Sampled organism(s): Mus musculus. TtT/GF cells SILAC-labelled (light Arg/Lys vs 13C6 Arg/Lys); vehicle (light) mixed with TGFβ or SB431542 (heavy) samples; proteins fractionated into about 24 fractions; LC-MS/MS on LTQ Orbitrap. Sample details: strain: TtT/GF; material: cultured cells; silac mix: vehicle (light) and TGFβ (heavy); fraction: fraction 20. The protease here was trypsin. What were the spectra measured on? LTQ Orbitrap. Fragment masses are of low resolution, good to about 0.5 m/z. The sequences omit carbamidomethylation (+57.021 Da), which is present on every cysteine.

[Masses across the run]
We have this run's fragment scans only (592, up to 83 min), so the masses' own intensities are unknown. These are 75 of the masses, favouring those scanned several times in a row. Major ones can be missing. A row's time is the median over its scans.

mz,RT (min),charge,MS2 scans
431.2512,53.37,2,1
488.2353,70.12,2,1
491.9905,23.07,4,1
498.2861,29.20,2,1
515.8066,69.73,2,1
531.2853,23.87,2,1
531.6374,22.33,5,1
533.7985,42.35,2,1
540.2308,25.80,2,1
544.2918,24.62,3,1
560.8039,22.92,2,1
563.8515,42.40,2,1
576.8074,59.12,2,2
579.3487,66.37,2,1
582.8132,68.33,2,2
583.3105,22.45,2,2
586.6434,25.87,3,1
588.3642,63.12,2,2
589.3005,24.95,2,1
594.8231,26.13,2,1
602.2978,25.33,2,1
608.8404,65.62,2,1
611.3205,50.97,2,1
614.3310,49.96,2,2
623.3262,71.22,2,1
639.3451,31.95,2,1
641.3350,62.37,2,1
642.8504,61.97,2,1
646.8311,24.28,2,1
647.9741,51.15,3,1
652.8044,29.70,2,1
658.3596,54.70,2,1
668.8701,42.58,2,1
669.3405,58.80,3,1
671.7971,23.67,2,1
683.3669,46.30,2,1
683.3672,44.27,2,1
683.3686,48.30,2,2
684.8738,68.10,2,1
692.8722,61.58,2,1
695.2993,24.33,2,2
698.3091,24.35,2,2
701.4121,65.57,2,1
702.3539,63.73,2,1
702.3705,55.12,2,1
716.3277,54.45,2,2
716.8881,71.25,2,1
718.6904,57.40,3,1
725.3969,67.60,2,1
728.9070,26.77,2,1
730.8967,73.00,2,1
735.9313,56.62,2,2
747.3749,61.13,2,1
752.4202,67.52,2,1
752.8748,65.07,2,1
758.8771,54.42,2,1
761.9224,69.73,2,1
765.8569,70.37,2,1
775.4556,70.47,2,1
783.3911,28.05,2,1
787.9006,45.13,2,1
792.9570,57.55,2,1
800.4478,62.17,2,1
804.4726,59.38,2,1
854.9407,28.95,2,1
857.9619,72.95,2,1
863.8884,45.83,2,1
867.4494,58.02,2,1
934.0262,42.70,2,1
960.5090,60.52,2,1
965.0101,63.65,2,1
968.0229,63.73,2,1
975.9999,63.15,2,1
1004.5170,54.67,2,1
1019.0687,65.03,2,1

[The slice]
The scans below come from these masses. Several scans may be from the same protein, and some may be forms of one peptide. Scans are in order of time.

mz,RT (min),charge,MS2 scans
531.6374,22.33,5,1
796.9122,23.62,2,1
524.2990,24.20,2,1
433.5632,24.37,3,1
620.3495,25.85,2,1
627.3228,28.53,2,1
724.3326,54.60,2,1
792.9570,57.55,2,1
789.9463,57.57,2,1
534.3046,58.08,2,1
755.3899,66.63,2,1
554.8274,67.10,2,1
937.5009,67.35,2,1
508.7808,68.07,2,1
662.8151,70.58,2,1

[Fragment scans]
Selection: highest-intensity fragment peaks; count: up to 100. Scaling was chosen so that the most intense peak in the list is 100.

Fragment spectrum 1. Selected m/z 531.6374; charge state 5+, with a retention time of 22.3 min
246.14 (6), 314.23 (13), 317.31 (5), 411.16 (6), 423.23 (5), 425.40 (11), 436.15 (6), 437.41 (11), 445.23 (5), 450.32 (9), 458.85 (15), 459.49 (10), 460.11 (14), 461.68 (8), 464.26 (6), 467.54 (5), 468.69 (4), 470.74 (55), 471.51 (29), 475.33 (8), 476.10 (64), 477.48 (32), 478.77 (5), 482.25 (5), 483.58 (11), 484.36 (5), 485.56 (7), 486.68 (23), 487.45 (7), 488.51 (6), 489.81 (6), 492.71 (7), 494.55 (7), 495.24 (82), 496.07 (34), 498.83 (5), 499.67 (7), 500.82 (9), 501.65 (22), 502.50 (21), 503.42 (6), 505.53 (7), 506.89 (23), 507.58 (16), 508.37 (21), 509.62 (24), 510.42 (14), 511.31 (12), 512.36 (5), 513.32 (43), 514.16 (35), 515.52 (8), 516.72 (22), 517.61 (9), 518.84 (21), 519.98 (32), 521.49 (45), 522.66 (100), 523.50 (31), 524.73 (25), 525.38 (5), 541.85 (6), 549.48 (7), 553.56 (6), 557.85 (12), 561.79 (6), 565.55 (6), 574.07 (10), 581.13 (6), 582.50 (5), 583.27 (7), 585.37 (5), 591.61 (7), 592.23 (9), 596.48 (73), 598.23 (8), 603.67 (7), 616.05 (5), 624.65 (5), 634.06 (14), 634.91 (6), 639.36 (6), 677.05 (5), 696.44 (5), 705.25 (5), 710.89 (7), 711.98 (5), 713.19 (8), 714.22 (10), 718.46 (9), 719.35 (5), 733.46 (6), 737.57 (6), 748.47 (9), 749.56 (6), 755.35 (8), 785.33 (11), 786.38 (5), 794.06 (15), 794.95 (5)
Candidate peptides:
1. CLHNTEGPHCGYCKPGFHGQAAR [firm, 99%]
From: Laminin subunit beta-2 (Lamb2, Q61292)
Fragment ions:
* 794.06 = b13^2
* 755.35 = b6
* 639.36 = y6
* 411.16 = b3
* 445.23 = y4
* 317.31 = y3

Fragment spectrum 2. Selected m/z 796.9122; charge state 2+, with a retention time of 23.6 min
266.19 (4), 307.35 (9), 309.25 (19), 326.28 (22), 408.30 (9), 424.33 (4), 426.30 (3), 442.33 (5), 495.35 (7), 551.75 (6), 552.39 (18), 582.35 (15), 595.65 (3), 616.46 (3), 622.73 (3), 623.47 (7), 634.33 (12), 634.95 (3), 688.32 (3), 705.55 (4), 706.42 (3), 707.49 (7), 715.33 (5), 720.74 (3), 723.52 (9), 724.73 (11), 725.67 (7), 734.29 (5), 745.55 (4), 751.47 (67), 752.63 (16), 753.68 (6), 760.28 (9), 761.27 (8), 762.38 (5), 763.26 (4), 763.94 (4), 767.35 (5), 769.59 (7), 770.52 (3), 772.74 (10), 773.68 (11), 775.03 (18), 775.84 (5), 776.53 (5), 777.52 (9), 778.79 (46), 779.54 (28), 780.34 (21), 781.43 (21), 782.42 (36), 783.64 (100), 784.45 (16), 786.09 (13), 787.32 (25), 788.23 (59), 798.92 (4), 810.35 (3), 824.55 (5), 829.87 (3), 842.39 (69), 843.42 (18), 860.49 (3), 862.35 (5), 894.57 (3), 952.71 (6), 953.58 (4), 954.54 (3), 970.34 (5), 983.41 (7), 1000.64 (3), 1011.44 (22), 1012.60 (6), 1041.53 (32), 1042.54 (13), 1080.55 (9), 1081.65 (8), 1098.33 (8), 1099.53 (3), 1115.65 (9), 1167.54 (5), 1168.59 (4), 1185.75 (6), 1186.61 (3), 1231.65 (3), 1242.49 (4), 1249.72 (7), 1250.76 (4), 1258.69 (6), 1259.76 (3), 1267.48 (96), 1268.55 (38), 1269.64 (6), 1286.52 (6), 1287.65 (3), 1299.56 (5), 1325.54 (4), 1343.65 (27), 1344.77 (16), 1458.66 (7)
Candidate peptides:
1. YR(+6.02)PEAQPYSSTGPK(+6.02) [firm, 99%]
From: Tight junction protein 1 (Tjp1, P39447)
Fragment ions:
* 1267.48 = y12
* 842.39 = y8
* 751.47 = b6
* 788.23 = parent-H2O^2
* 1268.55 = y12 iso1
* 1041.53 = y10
* 1343.65 = b12
* 326.28 = b2
* 1011.44 = b8
* 309.25 = b2-NH3
* 843.42 = y8 iso1
* 552.39 = b4
* 752.63 = b6 iso1
* 1344.77 = b12 iso1
* 582.35 = y6
* 1042.54 = y10 iso1
* 634.33 = y12^2
* 723.52 = a6
* 1080.55 = b9-H2O
* 307.35 = y3
* 408.30 = y4
* 495.35 = y5
* 623.47 = b5
* 1249.72 = y12-H2O
* 1286.52 = b11
* 1012.60 = b8 iso1
* 1185.75 = b10
* 734.29 = b6-NH3
* 824.55 = y8-H2O
* 1167.54 = b10-H2O
* 1325.54 = b12-H2O
* 1287.65 = b11 iso1
* 1186.61 = b10 iso1

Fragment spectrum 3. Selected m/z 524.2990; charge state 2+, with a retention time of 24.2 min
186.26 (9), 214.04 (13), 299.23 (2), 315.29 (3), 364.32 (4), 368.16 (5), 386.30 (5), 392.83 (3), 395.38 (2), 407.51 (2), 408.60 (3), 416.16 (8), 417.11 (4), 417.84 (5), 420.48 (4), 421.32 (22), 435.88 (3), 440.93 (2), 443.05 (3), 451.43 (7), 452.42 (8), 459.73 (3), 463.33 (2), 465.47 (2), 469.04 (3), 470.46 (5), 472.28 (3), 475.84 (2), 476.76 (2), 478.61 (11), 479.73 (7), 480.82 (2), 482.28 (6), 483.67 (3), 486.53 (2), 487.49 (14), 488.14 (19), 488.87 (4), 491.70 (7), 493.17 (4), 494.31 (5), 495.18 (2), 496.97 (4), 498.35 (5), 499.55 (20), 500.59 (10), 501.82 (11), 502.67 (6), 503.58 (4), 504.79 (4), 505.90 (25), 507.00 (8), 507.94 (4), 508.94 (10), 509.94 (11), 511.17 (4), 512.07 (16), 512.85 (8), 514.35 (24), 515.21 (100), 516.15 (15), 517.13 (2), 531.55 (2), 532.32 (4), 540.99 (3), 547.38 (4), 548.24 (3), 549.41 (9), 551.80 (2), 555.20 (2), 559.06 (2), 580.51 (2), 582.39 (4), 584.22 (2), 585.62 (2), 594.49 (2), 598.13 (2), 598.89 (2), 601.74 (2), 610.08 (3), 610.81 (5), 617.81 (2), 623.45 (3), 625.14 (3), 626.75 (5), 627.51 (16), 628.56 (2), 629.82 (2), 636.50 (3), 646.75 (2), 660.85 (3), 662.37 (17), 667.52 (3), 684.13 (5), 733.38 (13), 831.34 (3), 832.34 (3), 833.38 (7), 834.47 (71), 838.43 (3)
Candidate peptides:
1. NVTAIQGPGGK(+6.02) [firm, 99%]
From: Isocitrate dehydrogenase [NAD] subunit alpha, mitochondrial (Idh3a, Q9D6R2)
Fragment ions:
* 515.21 = parent-H2O^2
* 834.47 = y9
* 421.32 = y5
* 499.55 = b5
* 662.37 = y7
* 627.51 = b6
* 214.04 = b2
* 733.38 = y8
* 549.41 = y6
* 186.26 = a2
* 482.28 = b5-NH3
* 368.16 = b4-H2O
* 386.30 = b4
* 364.32 = y4
* 315.29 = b3
* 838.43 = b9
* 628.56 = b6 iso1

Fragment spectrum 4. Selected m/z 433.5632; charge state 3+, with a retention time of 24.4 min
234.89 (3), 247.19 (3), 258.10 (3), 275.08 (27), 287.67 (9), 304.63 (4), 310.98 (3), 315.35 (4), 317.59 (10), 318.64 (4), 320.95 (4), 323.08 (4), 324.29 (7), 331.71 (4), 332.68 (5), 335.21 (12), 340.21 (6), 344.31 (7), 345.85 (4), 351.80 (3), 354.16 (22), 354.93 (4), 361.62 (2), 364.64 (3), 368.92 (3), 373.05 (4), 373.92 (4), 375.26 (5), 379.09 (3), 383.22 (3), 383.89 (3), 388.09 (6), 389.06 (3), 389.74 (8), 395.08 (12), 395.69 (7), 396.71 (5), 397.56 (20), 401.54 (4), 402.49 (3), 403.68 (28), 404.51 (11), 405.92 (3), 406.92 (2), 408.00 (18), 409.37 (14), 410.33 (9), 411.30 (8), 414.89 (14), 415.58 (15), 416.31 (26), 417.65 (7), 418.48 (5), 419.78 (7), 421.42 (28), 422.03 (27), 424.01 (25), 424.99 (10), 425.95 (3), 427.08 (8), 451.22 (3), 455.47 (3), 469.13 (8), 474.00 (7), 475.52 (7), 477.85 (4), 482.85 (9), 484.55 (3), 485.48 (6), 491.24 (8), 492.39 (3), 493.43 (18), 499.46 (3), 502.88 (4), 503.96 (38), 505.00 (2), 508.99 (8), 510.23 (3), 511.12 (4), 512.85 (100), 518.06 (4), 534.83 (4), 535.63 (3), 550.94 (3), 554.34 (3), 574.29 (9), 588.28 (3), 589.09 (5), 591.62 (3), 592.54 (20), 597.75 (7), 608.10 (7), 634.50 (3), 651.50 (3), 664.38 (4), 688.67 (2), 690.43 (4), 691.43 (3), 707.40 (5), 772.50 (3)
Candidate peptides:
1. NCPHVVVGTPGR(+6.02) [firm, 98%]
From: ATP-dependent RNA helicase DDX39A (Ddx39a, Q8VDW0)
Fragment ions:
* 512.85 = y10^2
* 503.96 = y10-H2O^2
* 403.68 = b7^2
* 275.08 = b2
* 354.16 = b3-H2O or b6^2
* 592.54 = y6
* 493.43 = y5
* 335.21 = y3
* 482.85 = b9^2
* 491.24 = b4-H2O
* 707.40 = b6
* 492.39 = b4-H2O iso1

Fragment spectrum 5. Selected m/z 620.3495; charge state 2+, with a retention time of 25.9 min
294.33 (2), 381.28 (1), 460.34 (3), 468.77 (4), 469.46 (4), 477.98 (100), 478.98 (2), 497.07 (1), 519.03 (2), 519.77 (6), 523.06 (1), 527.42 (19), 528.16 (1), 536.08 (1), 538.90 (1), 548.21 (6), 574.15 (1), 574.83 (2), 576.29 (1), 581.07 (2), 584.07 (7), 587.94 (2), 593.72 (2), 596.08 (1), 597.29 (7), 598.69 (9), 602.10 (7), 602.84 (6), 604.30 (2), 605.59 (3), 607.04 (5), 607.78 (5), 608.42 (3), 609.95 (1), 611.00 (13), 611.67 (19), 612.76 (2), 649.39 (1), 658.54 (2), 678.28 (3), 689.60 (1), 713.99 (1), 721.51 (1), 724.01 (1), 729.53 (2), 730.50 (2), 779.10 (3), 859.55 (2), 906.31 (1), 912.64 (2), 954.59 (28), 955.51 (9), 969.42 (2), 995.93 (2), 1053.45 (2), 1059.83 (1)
Candidate peptides:
1. SVVPQGGPHSLR(+6.02) [firm, 98%]
From: Basement membrane-specific heparan sulfate proteoglycan core protein (Hspg2, Q05793)
Fragment ions:
* 477.98 = y9^2
* 954.59 = y9
* 527.42 = y10^2
* 611.67 = parent-H2O^2
* 955.51 = y9 iso1
* 468.77 = y9-H2O^2
* 608.42 = b7-NH3
* 729.53 = y7

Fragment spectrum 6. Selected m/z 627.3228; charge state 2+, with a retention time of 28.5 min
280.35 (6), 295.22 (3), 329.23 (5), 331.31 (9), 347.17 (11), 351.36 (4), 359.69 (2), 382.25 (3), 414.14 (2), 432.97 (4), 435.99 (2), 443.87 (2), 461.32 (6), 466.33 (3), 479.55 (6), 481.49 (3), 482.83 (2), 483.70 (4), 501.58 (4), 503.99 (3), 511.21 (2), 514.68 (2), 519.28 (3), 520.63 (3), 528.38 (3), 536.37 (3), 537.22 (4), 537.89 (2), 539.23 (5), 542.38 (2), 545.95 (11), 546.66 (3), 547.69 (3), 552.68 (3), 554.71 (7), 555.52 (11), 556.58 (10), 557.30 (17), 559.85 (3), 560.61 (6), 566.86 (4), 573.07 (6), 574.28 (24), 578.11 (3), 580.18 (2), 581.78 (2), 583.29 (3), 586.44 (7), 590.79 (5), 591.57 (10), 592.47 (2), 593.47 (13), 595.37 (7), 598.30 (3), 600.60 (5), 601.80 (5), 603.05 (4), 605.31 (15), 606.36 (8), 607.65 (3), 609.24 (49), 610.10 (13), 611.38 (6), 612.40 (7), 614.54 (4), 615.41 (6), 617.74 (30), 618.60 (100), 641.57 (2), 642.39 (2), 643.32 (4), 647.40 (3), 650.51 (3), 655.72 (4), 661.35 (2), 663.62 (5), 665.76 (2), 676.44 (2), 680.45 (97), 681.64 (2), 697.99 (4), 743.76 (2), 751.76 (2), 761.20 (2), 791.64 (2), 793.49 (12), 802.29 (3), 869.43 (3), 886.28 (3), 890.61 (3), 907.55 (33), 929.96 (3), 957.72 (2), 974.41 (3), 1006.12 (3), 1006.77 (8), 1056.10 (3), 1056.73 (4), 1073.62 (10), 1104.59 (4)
Candidate peptides:
1. CSVNISNQAVR(+6.02) [firm, 99%]
From: PDZ and LIM domain protein 2 (Pdlim2, Q8R1G6)
Fragment ions:
* 618.60 = parent-H2O^2
* 680.45 = y6
* 907.55 = y8
* 574.28 = b5
* 557.30 = b5-NH3
* 593.47 = y5
* 793.49 = y7
* 347.17 = b3
* 1073.62 = b10
* 280.35 = y2
* 329.23 = b3-H2O
* 351.36 = y3
* 643.32 = b6-H2O
* 974.41 = b9
* 661.35 = b6
* 681.64 = y6 iso1

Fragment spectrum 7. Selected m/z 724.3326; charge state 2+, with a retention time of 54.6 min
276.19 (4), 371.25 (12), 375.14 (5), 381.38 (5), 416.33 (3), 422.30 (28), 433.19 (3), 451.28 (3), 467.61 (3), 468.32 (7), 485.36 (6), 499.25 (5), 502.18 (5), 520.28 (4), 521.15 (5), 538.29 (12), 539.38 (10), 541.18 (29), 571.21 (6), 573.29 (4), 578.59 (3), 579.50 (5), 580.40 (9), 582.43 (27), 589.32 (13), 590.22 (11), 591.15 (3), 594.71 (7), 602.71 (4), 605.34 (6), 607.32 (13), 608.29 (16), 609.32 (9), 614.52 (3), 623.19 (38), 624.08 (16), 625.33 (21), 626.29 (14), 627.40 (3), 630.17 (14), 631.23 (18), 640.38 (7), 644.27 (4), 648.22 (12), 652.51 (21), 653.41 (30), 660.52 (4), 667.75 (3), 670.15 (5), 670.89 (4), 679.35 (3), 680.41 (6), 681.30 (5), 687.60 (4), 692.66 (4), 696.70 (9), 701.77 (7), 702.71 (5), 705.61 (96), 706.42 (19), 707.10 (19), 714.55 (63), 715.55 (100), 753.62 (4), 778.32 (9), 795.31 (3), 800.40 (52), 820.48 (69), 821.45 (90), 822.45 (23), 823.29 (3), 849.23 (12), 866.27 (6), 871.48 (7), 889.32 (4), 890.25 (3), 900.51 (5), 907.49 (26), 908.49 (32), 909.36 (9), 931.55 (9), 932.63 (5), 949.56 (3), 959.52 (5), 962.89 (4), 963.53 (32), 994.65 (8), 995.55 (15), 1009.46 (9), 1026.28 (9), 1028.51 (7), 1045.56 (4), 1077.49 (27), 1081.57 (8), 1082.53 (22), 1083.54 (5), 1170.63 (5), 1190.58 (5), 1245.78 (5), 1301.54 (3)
Candidate peptides:
1. CPLNYFACPSGR(+6.02) [firm, 99%]
From: Prolow-density lipoprotein receptor-related protein 1 (Lrp1, Q91ZX7)
Fragment ions:
* 715.55 = parent-H2O^2
* 800.40 = y7
* 963.53 = y8
* 653.41 = y6
* 422.30 = y4
* 582.43 = y5
* 1077.49 = y9
* 631.23 = b5-NH3
* 648.22 = b5
* 371.25 = b3
* 1009.46 = b8-NH3
* 778.32 = b6-NH3
* 468.32 = b4-NH3
* 485.36 = b4
* 1190.58 = y10
* 795.31 = b6

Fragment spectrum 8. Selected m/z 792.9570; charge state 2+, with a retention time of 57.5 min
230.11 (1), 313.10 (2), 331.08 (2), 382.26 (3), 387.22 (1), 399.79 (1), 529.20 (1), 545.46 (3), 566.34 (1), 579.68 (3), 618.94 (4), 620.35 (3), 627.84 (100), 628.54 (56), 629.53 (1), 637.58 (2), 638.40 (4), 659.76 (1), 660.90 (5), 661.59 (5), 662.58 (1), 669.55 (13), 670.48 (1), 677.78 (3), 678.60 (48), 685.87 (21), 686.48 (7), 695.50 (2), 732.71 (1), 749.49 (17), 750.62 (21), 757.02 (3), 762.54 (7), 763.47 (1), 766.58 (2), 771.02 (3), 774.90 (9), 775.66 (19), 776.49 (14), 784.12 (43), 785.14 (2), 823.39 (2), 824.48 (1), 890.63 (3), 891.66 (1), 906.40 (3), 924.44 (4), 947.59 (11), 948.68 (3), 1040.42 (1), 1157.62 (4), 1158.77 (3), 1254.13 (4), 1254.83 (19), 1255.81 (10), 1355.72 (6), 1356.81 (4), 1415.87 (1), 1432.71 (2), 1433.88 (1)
Candidate peptides:
1. TQTPPLGQTPQLGLK(+6.02) [firm, 99%]
From: Eukaryotic translation initiation factor 4 gamma 2 (Eif4g2, G3XA17)
Fragment ions:
* 627.84 = y12^2
* 678.60 = y13^2
* 784.12 = parent-H2O^2
* 1254.83 = y12
* 669.55 = y13-H2O^2
* 947.59 = y9
* 1255.81 = y12 iso1
* 762.54 = y7
* 1355.72 = y13
* 661.59 = y6
* 638.40 = b6
* 924.44 = b9
* 1157.62 = y11
* 1356.81 = y13 iso1
* 618.94 = y12-H2O^2
* 620.35 = b6-H2O
* 890.63 = y8
* 948.68 = y9 iso1
* 1158.77 = y11 iso1
* 906.40 = b9-H2O
* 579.68 = y11^2
* 331.08 = b3
* 823.39 = b8
* 1432.71 = b14
* 1433.88 = b14 iso1
* 662.58 = y6 iso1
* 763.47 = y7 iso1
* 824.48 = b8 iso1
* 891.66 = y8 iso1

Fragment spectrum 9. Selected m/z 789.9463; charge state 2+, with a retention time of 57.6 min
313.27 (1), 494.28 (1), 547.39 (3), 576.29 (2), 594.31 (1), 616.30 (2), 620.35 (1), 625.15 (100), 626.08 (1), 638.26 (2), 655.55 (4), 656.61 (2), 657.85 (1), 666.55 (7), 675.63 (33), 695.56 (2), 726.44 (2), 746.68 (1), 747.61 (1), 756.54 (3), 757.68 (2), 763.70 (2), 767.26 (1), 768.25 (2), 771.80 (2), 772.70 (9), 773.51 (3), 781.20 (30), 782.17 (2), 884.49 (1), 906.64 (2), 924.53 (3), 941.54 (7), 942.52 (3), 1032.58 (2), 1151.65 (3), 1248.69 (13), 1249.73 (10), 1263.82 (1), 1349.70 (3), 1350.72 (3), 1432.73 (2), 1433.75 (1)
Compared with scan 8, the neutral mass is about 6.02 Da lighter. Shared peaks include scan 8's b6. Moved by the same mass: that scan's y6 to 655.55, y7 to 756.54, y9 to 941.54, y11 to 1151.65, y12 to 1248.69.
Candidate peptides:
1. TQTPPLGQTPQLGLK [firm, 99%]
From: Eukaryotic translation initiation factor 4 gamma 2 (Eif4g2, G3XA17)
Fragment ions:
* 625.15 = y12^2
* 675.63 = y13^2
* 781.20 = parent-H2O^2
* 1248.69 = y12
* 1249.73 = y12 iso1
* 666.55 = y13-H2O^2
* 941.54 = y9
* 655.55 = y6
* 1349.70 = y13
* 942.52 = y9 iso1
* 1350.72 = y13 iso1
* 756.54 = y7
* 1151.65 = y11
* 638.26 = b6
* 656.61 = y6 iso1
* 757.68 = y7 iso1

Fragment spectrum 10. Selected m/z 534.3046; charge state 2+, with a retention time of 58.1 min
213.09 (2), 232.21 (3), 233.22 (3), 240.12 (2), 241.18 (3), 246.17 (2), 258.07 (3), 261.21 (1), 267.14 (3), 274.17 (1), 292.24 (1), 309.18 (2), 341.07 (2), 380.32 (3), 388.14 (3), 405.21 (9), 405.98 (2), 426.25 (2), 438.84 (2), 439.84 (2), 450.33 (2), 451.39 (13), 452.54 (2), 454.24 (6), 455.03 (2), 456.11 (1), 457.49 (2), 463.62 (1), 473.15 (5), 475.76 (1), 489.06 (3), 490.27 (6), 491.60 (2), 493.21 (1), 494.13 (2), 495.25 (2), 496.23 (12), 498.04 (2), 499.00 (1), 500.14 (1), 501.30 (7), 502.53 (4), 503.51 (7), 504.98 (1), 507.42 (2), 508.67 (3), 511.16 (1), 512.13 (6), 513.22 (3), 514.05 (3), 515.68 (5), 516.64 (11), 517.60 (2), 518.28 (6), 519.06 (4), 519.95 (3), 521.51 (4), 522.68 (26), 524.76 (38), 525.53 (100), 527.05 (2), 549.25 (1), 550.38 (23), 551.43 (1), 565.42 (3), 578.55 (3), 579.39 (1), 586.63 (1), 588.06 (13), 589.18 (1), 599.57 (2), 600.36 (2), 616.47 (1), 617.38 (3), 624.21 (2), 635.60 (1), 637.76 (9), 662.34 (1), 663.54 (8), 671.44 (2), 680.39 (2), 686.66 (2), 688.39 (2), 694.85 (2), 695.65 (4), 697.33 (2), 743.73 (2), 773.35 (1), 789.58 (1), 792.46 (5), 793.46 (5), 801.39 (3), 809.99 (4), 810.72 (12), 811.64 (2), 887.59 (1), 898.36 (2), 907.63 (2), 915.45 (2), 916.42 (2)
Candidate peptides:
1. CPFIVALNK(+6.02) [firm, 99%]
From: Eukaryotic translation initiation factor 5B (Eif5b, Q05D44)
Fragment ions:
* 525.53 = parent-H2O^2
* 550.38 = y5
* 451.39 = y4
* 810.72 = y7
* 405.21 = b3
* 663.54 = y6
* 490.27 = a4
* 518.28 = b4
* 267.14 = y2
* 617.38 = b5
* 380.32 = y3
* 258.07 = b2
* 811.64 = y7 iso1
* 452.54 = y4 iso1
* 551.43 = y5 iso1

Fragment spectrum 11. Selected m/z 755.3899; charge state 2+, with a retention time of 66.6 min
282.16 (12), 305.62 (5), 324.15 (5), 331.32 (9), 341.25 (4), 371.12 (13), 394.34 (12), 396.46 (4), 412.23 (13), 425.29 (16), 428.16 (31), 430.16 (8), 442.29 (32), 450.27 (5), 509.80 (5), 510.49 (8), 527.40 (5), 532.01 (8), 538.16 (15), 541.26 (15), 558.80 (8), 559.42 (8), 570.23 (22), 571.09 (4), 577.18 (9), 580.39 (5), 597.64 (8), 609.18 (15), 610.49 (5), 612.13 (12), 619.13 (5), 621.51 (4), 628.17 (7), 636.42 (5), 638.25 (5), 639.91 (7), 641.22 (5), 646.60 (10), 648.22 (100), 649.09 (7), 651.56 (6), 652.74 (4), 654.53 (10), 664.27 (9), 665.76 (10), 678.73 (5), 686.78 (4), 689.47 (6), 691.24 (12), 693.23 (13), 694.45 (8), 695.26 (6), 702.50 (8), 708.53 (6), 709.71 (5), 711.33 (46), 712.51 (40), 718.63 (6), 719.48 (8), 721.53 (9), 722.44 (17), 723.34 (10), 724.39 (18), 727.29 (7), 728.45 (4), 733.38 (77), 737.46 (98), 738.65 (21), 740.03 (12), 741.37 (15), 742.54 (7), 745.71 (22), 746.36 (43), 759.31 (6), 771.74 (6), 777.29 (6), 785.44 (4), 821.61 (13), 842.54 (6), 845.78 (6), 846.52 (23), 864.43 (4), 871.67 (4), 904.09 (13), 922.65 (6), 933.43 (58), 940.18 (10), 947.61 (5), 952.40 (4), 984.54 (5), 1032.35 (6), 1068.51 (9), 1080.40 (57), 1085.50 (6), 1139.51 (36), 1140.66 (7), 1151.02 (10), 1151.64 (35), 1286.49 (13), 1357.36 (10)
Candidate peptides:
1. STGLAFSLYQAM(+15.99)AK(+6.02) [firm, 99%]
From: Serpin H1 (Serpinh1, P19324)
Fragment ions:
* 733.38 = y6
* 933.43 = y8
* 1080.40 = y9
* 746.36 = parent-H2O^2
* 1139.51 = b11
* 1151.64 = y10
* 442.29 = y4
* 846.52 = y7
* 570.23 = y5
* 371.12 = y3
* 1286.49 = b12
* 412.23 = b5-H2O
* 577.18 = b6
* 664.27 = b7
* 1068.51 = b10
* 430.16 = b5
* 1140.66 = b11 iso1
* 777.29 = b8
* 759.31 = b8-H2O
* 341.25 = b4-H2O
* 571.09 = y5 iso1

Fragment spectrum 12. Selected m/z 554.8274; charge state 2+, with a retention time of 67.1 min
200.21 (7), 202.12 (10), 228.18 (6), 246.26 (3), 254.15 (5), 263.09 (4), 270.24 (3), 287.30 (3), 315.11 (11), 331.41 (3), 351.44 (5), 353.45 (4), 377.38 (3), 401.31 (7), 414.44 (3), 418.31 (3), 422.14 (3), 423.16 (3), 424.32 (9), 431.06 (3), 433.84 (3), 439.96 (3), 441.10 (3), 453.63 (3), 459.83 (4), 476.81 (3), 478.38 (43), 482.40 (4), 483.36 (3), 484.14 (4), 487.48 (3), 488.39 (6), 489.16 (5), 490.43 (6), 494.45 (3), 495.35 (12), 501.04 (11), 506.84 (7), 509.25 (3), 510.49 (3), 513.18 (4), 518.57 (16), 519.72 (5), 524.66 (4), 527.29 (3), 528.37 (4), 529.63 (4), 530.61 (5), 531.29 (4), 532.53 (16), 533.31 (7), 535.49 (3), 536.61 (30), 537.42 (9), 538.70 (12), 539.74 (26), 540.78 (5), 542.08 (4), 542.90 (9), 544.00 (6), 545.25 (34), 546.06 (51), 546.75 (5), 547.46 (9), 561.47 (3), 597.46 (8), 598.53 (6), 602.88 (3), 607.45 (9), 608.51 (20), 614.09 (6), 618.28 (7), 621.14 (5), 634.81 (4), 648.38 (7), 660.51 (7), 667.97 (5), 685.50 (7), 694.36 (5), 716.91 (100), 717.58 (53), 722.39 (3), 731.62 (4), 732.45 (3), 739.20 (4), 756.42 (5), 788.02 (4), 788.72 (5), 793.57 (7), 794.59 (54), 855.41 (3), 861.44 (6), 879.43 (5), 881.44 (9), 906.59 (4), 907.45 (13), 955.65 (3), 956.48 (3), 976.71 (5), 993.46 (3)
Candidate peptides:
1. SNIWLAAVTK(+6.02) [firm, 99%]
From: AP-2 complex subunit mu (Ap2m1, P84091)
Fragment ions:
* 794.59 = y7
* 546.06 = parent-H2O^2
* 608.51 = y6
* 907.45 = y8
* 495.35 = y5
* 315.11 = b3
* 501.04 = b4
* 202.12 = b2
* 424.32 = y4
* 685.50 = b6
* 756.42 = b7
* 254.15 = y2
* 855.41 = b8
* 287.30 = a3
* 956.48 = b9

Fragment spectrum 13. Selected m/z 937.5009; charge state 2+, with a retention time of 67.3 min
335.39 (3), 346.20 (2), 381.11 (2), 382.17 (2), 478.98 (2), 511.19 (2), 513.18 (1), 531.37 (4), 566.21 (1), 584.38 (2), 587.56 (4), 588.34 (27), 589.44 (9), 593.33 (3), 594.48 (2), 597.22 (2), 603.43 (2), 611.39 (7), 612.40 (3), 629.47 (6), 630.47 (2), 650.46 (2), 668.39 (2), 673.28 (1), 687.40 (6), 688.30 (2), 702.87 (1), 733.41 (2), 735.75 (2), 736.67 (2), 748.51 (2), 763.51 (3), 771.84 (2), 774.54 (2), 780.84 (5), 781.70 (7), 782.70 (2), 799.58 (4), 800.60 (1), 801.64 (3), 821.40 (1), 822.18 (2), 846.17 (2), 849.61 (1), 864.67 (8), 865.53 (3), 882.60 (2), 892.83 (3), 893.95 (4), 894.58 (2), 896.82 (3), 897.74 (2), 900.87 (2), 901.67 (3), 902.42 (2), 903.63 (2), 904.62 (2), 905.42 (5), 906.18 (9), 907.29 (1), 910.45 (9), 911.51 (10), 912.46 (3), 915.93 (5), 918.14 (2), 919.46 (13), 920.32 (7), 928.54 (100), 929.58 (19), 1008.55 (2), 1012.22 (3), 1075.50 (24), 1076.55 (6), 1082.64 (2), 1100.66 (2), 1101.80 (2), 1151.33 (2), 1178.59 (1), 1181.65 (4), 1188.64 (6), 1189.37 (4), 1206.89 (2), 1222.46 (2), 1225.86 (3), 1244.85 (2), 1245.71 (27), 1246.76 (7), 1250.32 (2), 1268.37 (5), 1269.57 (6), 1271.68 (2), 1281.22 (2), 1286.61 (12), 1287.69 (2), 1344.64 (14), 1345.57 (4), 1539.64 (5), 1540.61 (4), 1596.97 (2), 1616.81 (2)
Candidate peptides:
1. SGLGSQVGLM(+15.99)PGSVGPVGPR(+6.02) [firm, 99%]
From: Collagen alpha-2(V) chain (Col5a2, Q3U962)
Fragment ions:
* 1245.71 = y13
* 588.34 = y6
* 1075.50 = y11
* 1344.64 = y14
* 1286.61 = b14
* 911.51 = y10-NH3
* 589.44 = y6 iso1
* 910.45 = y10-H2O
* 1246.76 = y13 iso1
* 611.39 = b7-H2O
* 1269.57 = b14-NH3
* 687.40 = y7
* 1188.64 = y12
* 1076.55 = y11 iso1
* 1539.64 = b17
* 1345.57 = y14 iso1
* 1540.61 = b17 iso1
* 893.95 = y19^2
* 531.37 = y5
* 912.46 = y10-NH3 iso1
* 668.39 = b8-H2O
* 1287.69 = b14 iso1
* 688.30 = y7 iso1

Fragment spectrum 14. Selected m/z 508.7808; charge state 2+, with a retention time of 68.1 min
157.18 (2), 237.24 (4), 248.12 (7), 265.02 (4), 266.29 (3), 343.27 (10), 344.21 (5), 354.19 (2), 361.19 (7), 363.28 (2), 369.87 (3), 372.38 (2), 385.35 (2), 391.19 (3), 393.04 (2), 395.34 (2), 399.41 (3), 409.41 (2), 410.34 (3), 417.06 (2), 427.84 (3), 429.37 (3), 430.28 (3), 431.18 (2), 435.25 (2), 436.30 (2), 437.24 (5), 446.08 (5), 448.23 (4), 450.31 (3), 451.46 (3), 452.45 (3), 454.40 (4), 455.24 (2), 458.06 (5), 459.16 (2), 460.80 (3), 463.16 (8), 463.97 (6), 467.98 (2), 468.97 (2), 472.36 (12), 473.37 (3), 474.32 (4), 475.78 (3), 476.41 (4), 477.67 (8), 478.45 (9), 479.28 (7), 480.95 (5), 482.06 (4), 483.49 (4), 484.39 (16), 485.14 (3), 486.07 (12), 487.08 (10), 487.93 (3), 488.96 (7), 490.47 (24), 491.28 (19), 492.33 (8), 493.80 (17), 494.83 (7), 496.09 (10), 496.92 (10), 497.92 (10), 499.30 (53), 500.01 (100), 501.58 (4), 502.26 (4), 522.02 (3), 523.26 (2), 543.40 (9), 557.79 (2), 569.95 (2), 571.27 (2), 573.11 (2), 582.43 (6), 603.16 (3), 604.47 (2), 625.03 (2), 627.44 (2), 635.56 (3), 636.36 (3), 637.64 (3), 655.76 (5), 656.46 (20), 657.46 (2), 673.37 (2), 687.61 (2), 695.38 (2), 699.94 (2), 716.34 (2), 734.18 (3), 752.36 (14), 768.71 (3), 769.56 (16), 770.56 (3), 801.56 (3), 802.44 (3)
Candidate peptides:
1. CSILNYLK(+6.02) [firm, 98%]
From: Glutamate--cysteine ligase catalytic subunit (Gclc, P97494)
Fragment ions:
* 500.01 = parent-H2O^2
* 656.46 = y5
* 769.56 = y6
* 343.27 = b3-H2O
* 543.40 = y4
* 361.19 = b3
* 248.12 = b2
* 474.32 = b4
* 429.37 = y3
* 266.29 = y2
* 770.56 = y6 iso1
* 657.46 = y5 iso1
* 571.27 = b5-NH3

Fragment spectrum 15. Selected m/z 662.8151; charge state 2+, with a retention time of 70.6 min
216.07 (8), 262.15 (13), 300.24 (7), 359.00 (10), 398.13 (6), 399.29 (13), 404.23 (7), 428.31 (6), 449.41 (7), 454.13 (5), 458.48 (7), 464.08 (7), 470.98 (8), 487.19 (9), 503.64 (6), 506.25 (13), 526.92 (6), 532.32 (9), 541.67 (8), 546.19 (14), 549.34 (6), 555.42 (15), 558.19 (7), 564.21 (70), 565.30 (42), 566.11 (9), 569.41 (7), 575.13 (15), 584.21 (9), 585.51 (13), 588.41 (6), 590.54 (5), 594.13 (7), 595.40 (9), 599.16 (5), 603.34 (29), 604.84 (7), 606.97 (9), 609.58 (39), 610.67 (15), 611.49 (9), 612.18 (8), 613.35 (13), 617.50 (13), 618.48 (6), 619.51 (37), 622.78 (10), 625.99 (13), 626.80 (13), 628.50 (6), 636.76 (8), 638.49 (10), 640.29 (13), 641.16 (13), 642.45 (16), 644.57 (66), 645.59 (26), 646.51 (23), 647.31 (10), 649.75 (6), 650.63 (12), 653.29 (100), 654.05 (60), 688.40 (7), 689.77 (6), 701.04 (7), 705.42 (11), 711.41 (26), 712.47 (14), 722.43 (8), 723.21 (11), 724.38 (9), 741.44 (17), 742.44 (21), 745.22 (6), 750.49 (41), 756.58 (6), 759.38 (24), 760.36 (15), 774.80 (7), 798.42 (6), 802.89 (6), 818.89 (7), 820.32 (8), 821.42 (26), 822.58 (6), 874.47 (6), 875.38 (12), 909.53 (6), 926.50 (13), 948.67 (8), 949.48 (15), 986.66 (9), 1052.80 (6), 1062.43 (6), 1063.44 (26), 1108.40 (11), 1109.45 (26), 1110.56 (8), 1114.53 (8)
Candidate peptides:
1. NFNQAFGFMSR(+6.02) [firm, 99%]
From: Pterin-4-alpha-carbinolamine dehydratase 2 (Pcbd2, Q9CZL5)
Fragment ions:
* 750.49 = y6
* 603.34 = y5
* 1063.44 = y9
* 821.42 = y7
* 949.48 = y8
* 575.13 = b5
* 546.19 = y4
* 262.15 = b2
* 399.29 = y3
* 926.50 = b8
* 359.00 = b3-NH3
* 487.19 = b4-NH3
* 532.32 = y9^2
* 722.43 = b6
* 558.19 = b5-NH3
* 909.53 = b8-NH3
* 822.58 = y7 iso1

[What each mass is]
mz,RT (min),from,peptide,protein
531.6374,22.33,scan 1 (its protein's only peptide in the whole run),CLHNTEGPHCGYCKPGFHGQAAR,Lamb2 (rests on one peptide)
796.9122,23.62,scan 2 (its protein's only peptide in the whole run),YR(+6.02)PEAQPYSSTGPK(+6.02),Tjp1 (rests on one peptide)
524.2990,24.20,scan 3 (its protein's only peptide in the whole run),NVTAIQGPGGK(+6.02),Idh3a (rests on one peptide)
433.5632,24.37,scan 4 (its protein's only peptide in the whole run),NCPHVVVGTPGR(+6.02),Ddx39a (rests on one peptide)
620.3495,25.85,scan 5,SVVPQGGPHSLR(+6.02),Hspg2
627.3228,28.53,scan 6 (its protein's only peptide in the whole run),CSVNISNQAVR(+6.02),Pdlim2 (rests on one peptide)
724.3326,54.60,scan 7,CPLNYFACPSGR(+6.02),Lrp1
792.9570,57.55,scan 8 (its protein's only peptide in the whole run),TQTPPLGQTPQLGLK(+6.02),Eif4g2 (rests on one peptide)
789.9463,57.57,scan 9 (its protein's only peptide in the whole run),TQTPPLGQTPQLGLK,Eif4g2 (rests on one peptide)
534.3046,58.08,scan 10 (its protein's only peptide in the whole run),CPFIVALNK(+6.02),Eif5b (rests on one peptide)
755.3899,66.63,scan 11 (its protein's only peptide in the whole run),STGLAFSLYQAM(+15.99)AK(+6.02),Serpinh1 (rests on one peptide)
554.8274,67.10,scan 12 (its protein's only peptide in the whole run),SNIWLAAVTK(+6.02),Ap2m1 (rests on one peptide)
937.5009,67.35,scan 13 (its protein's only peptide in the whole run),SGLGSQVGLM(+15.99)PGSVGPVGPR(+6.02),Col5a2 (rests on one peptide)
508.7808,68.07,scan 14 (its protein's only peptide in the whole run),CSILNYLK(+6.02),Gclc (rests on one peptide)
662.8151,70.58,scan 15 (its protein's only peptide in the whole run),NFNQAFGFMSR(+6.02),Pcbd2 (rests on one peptide)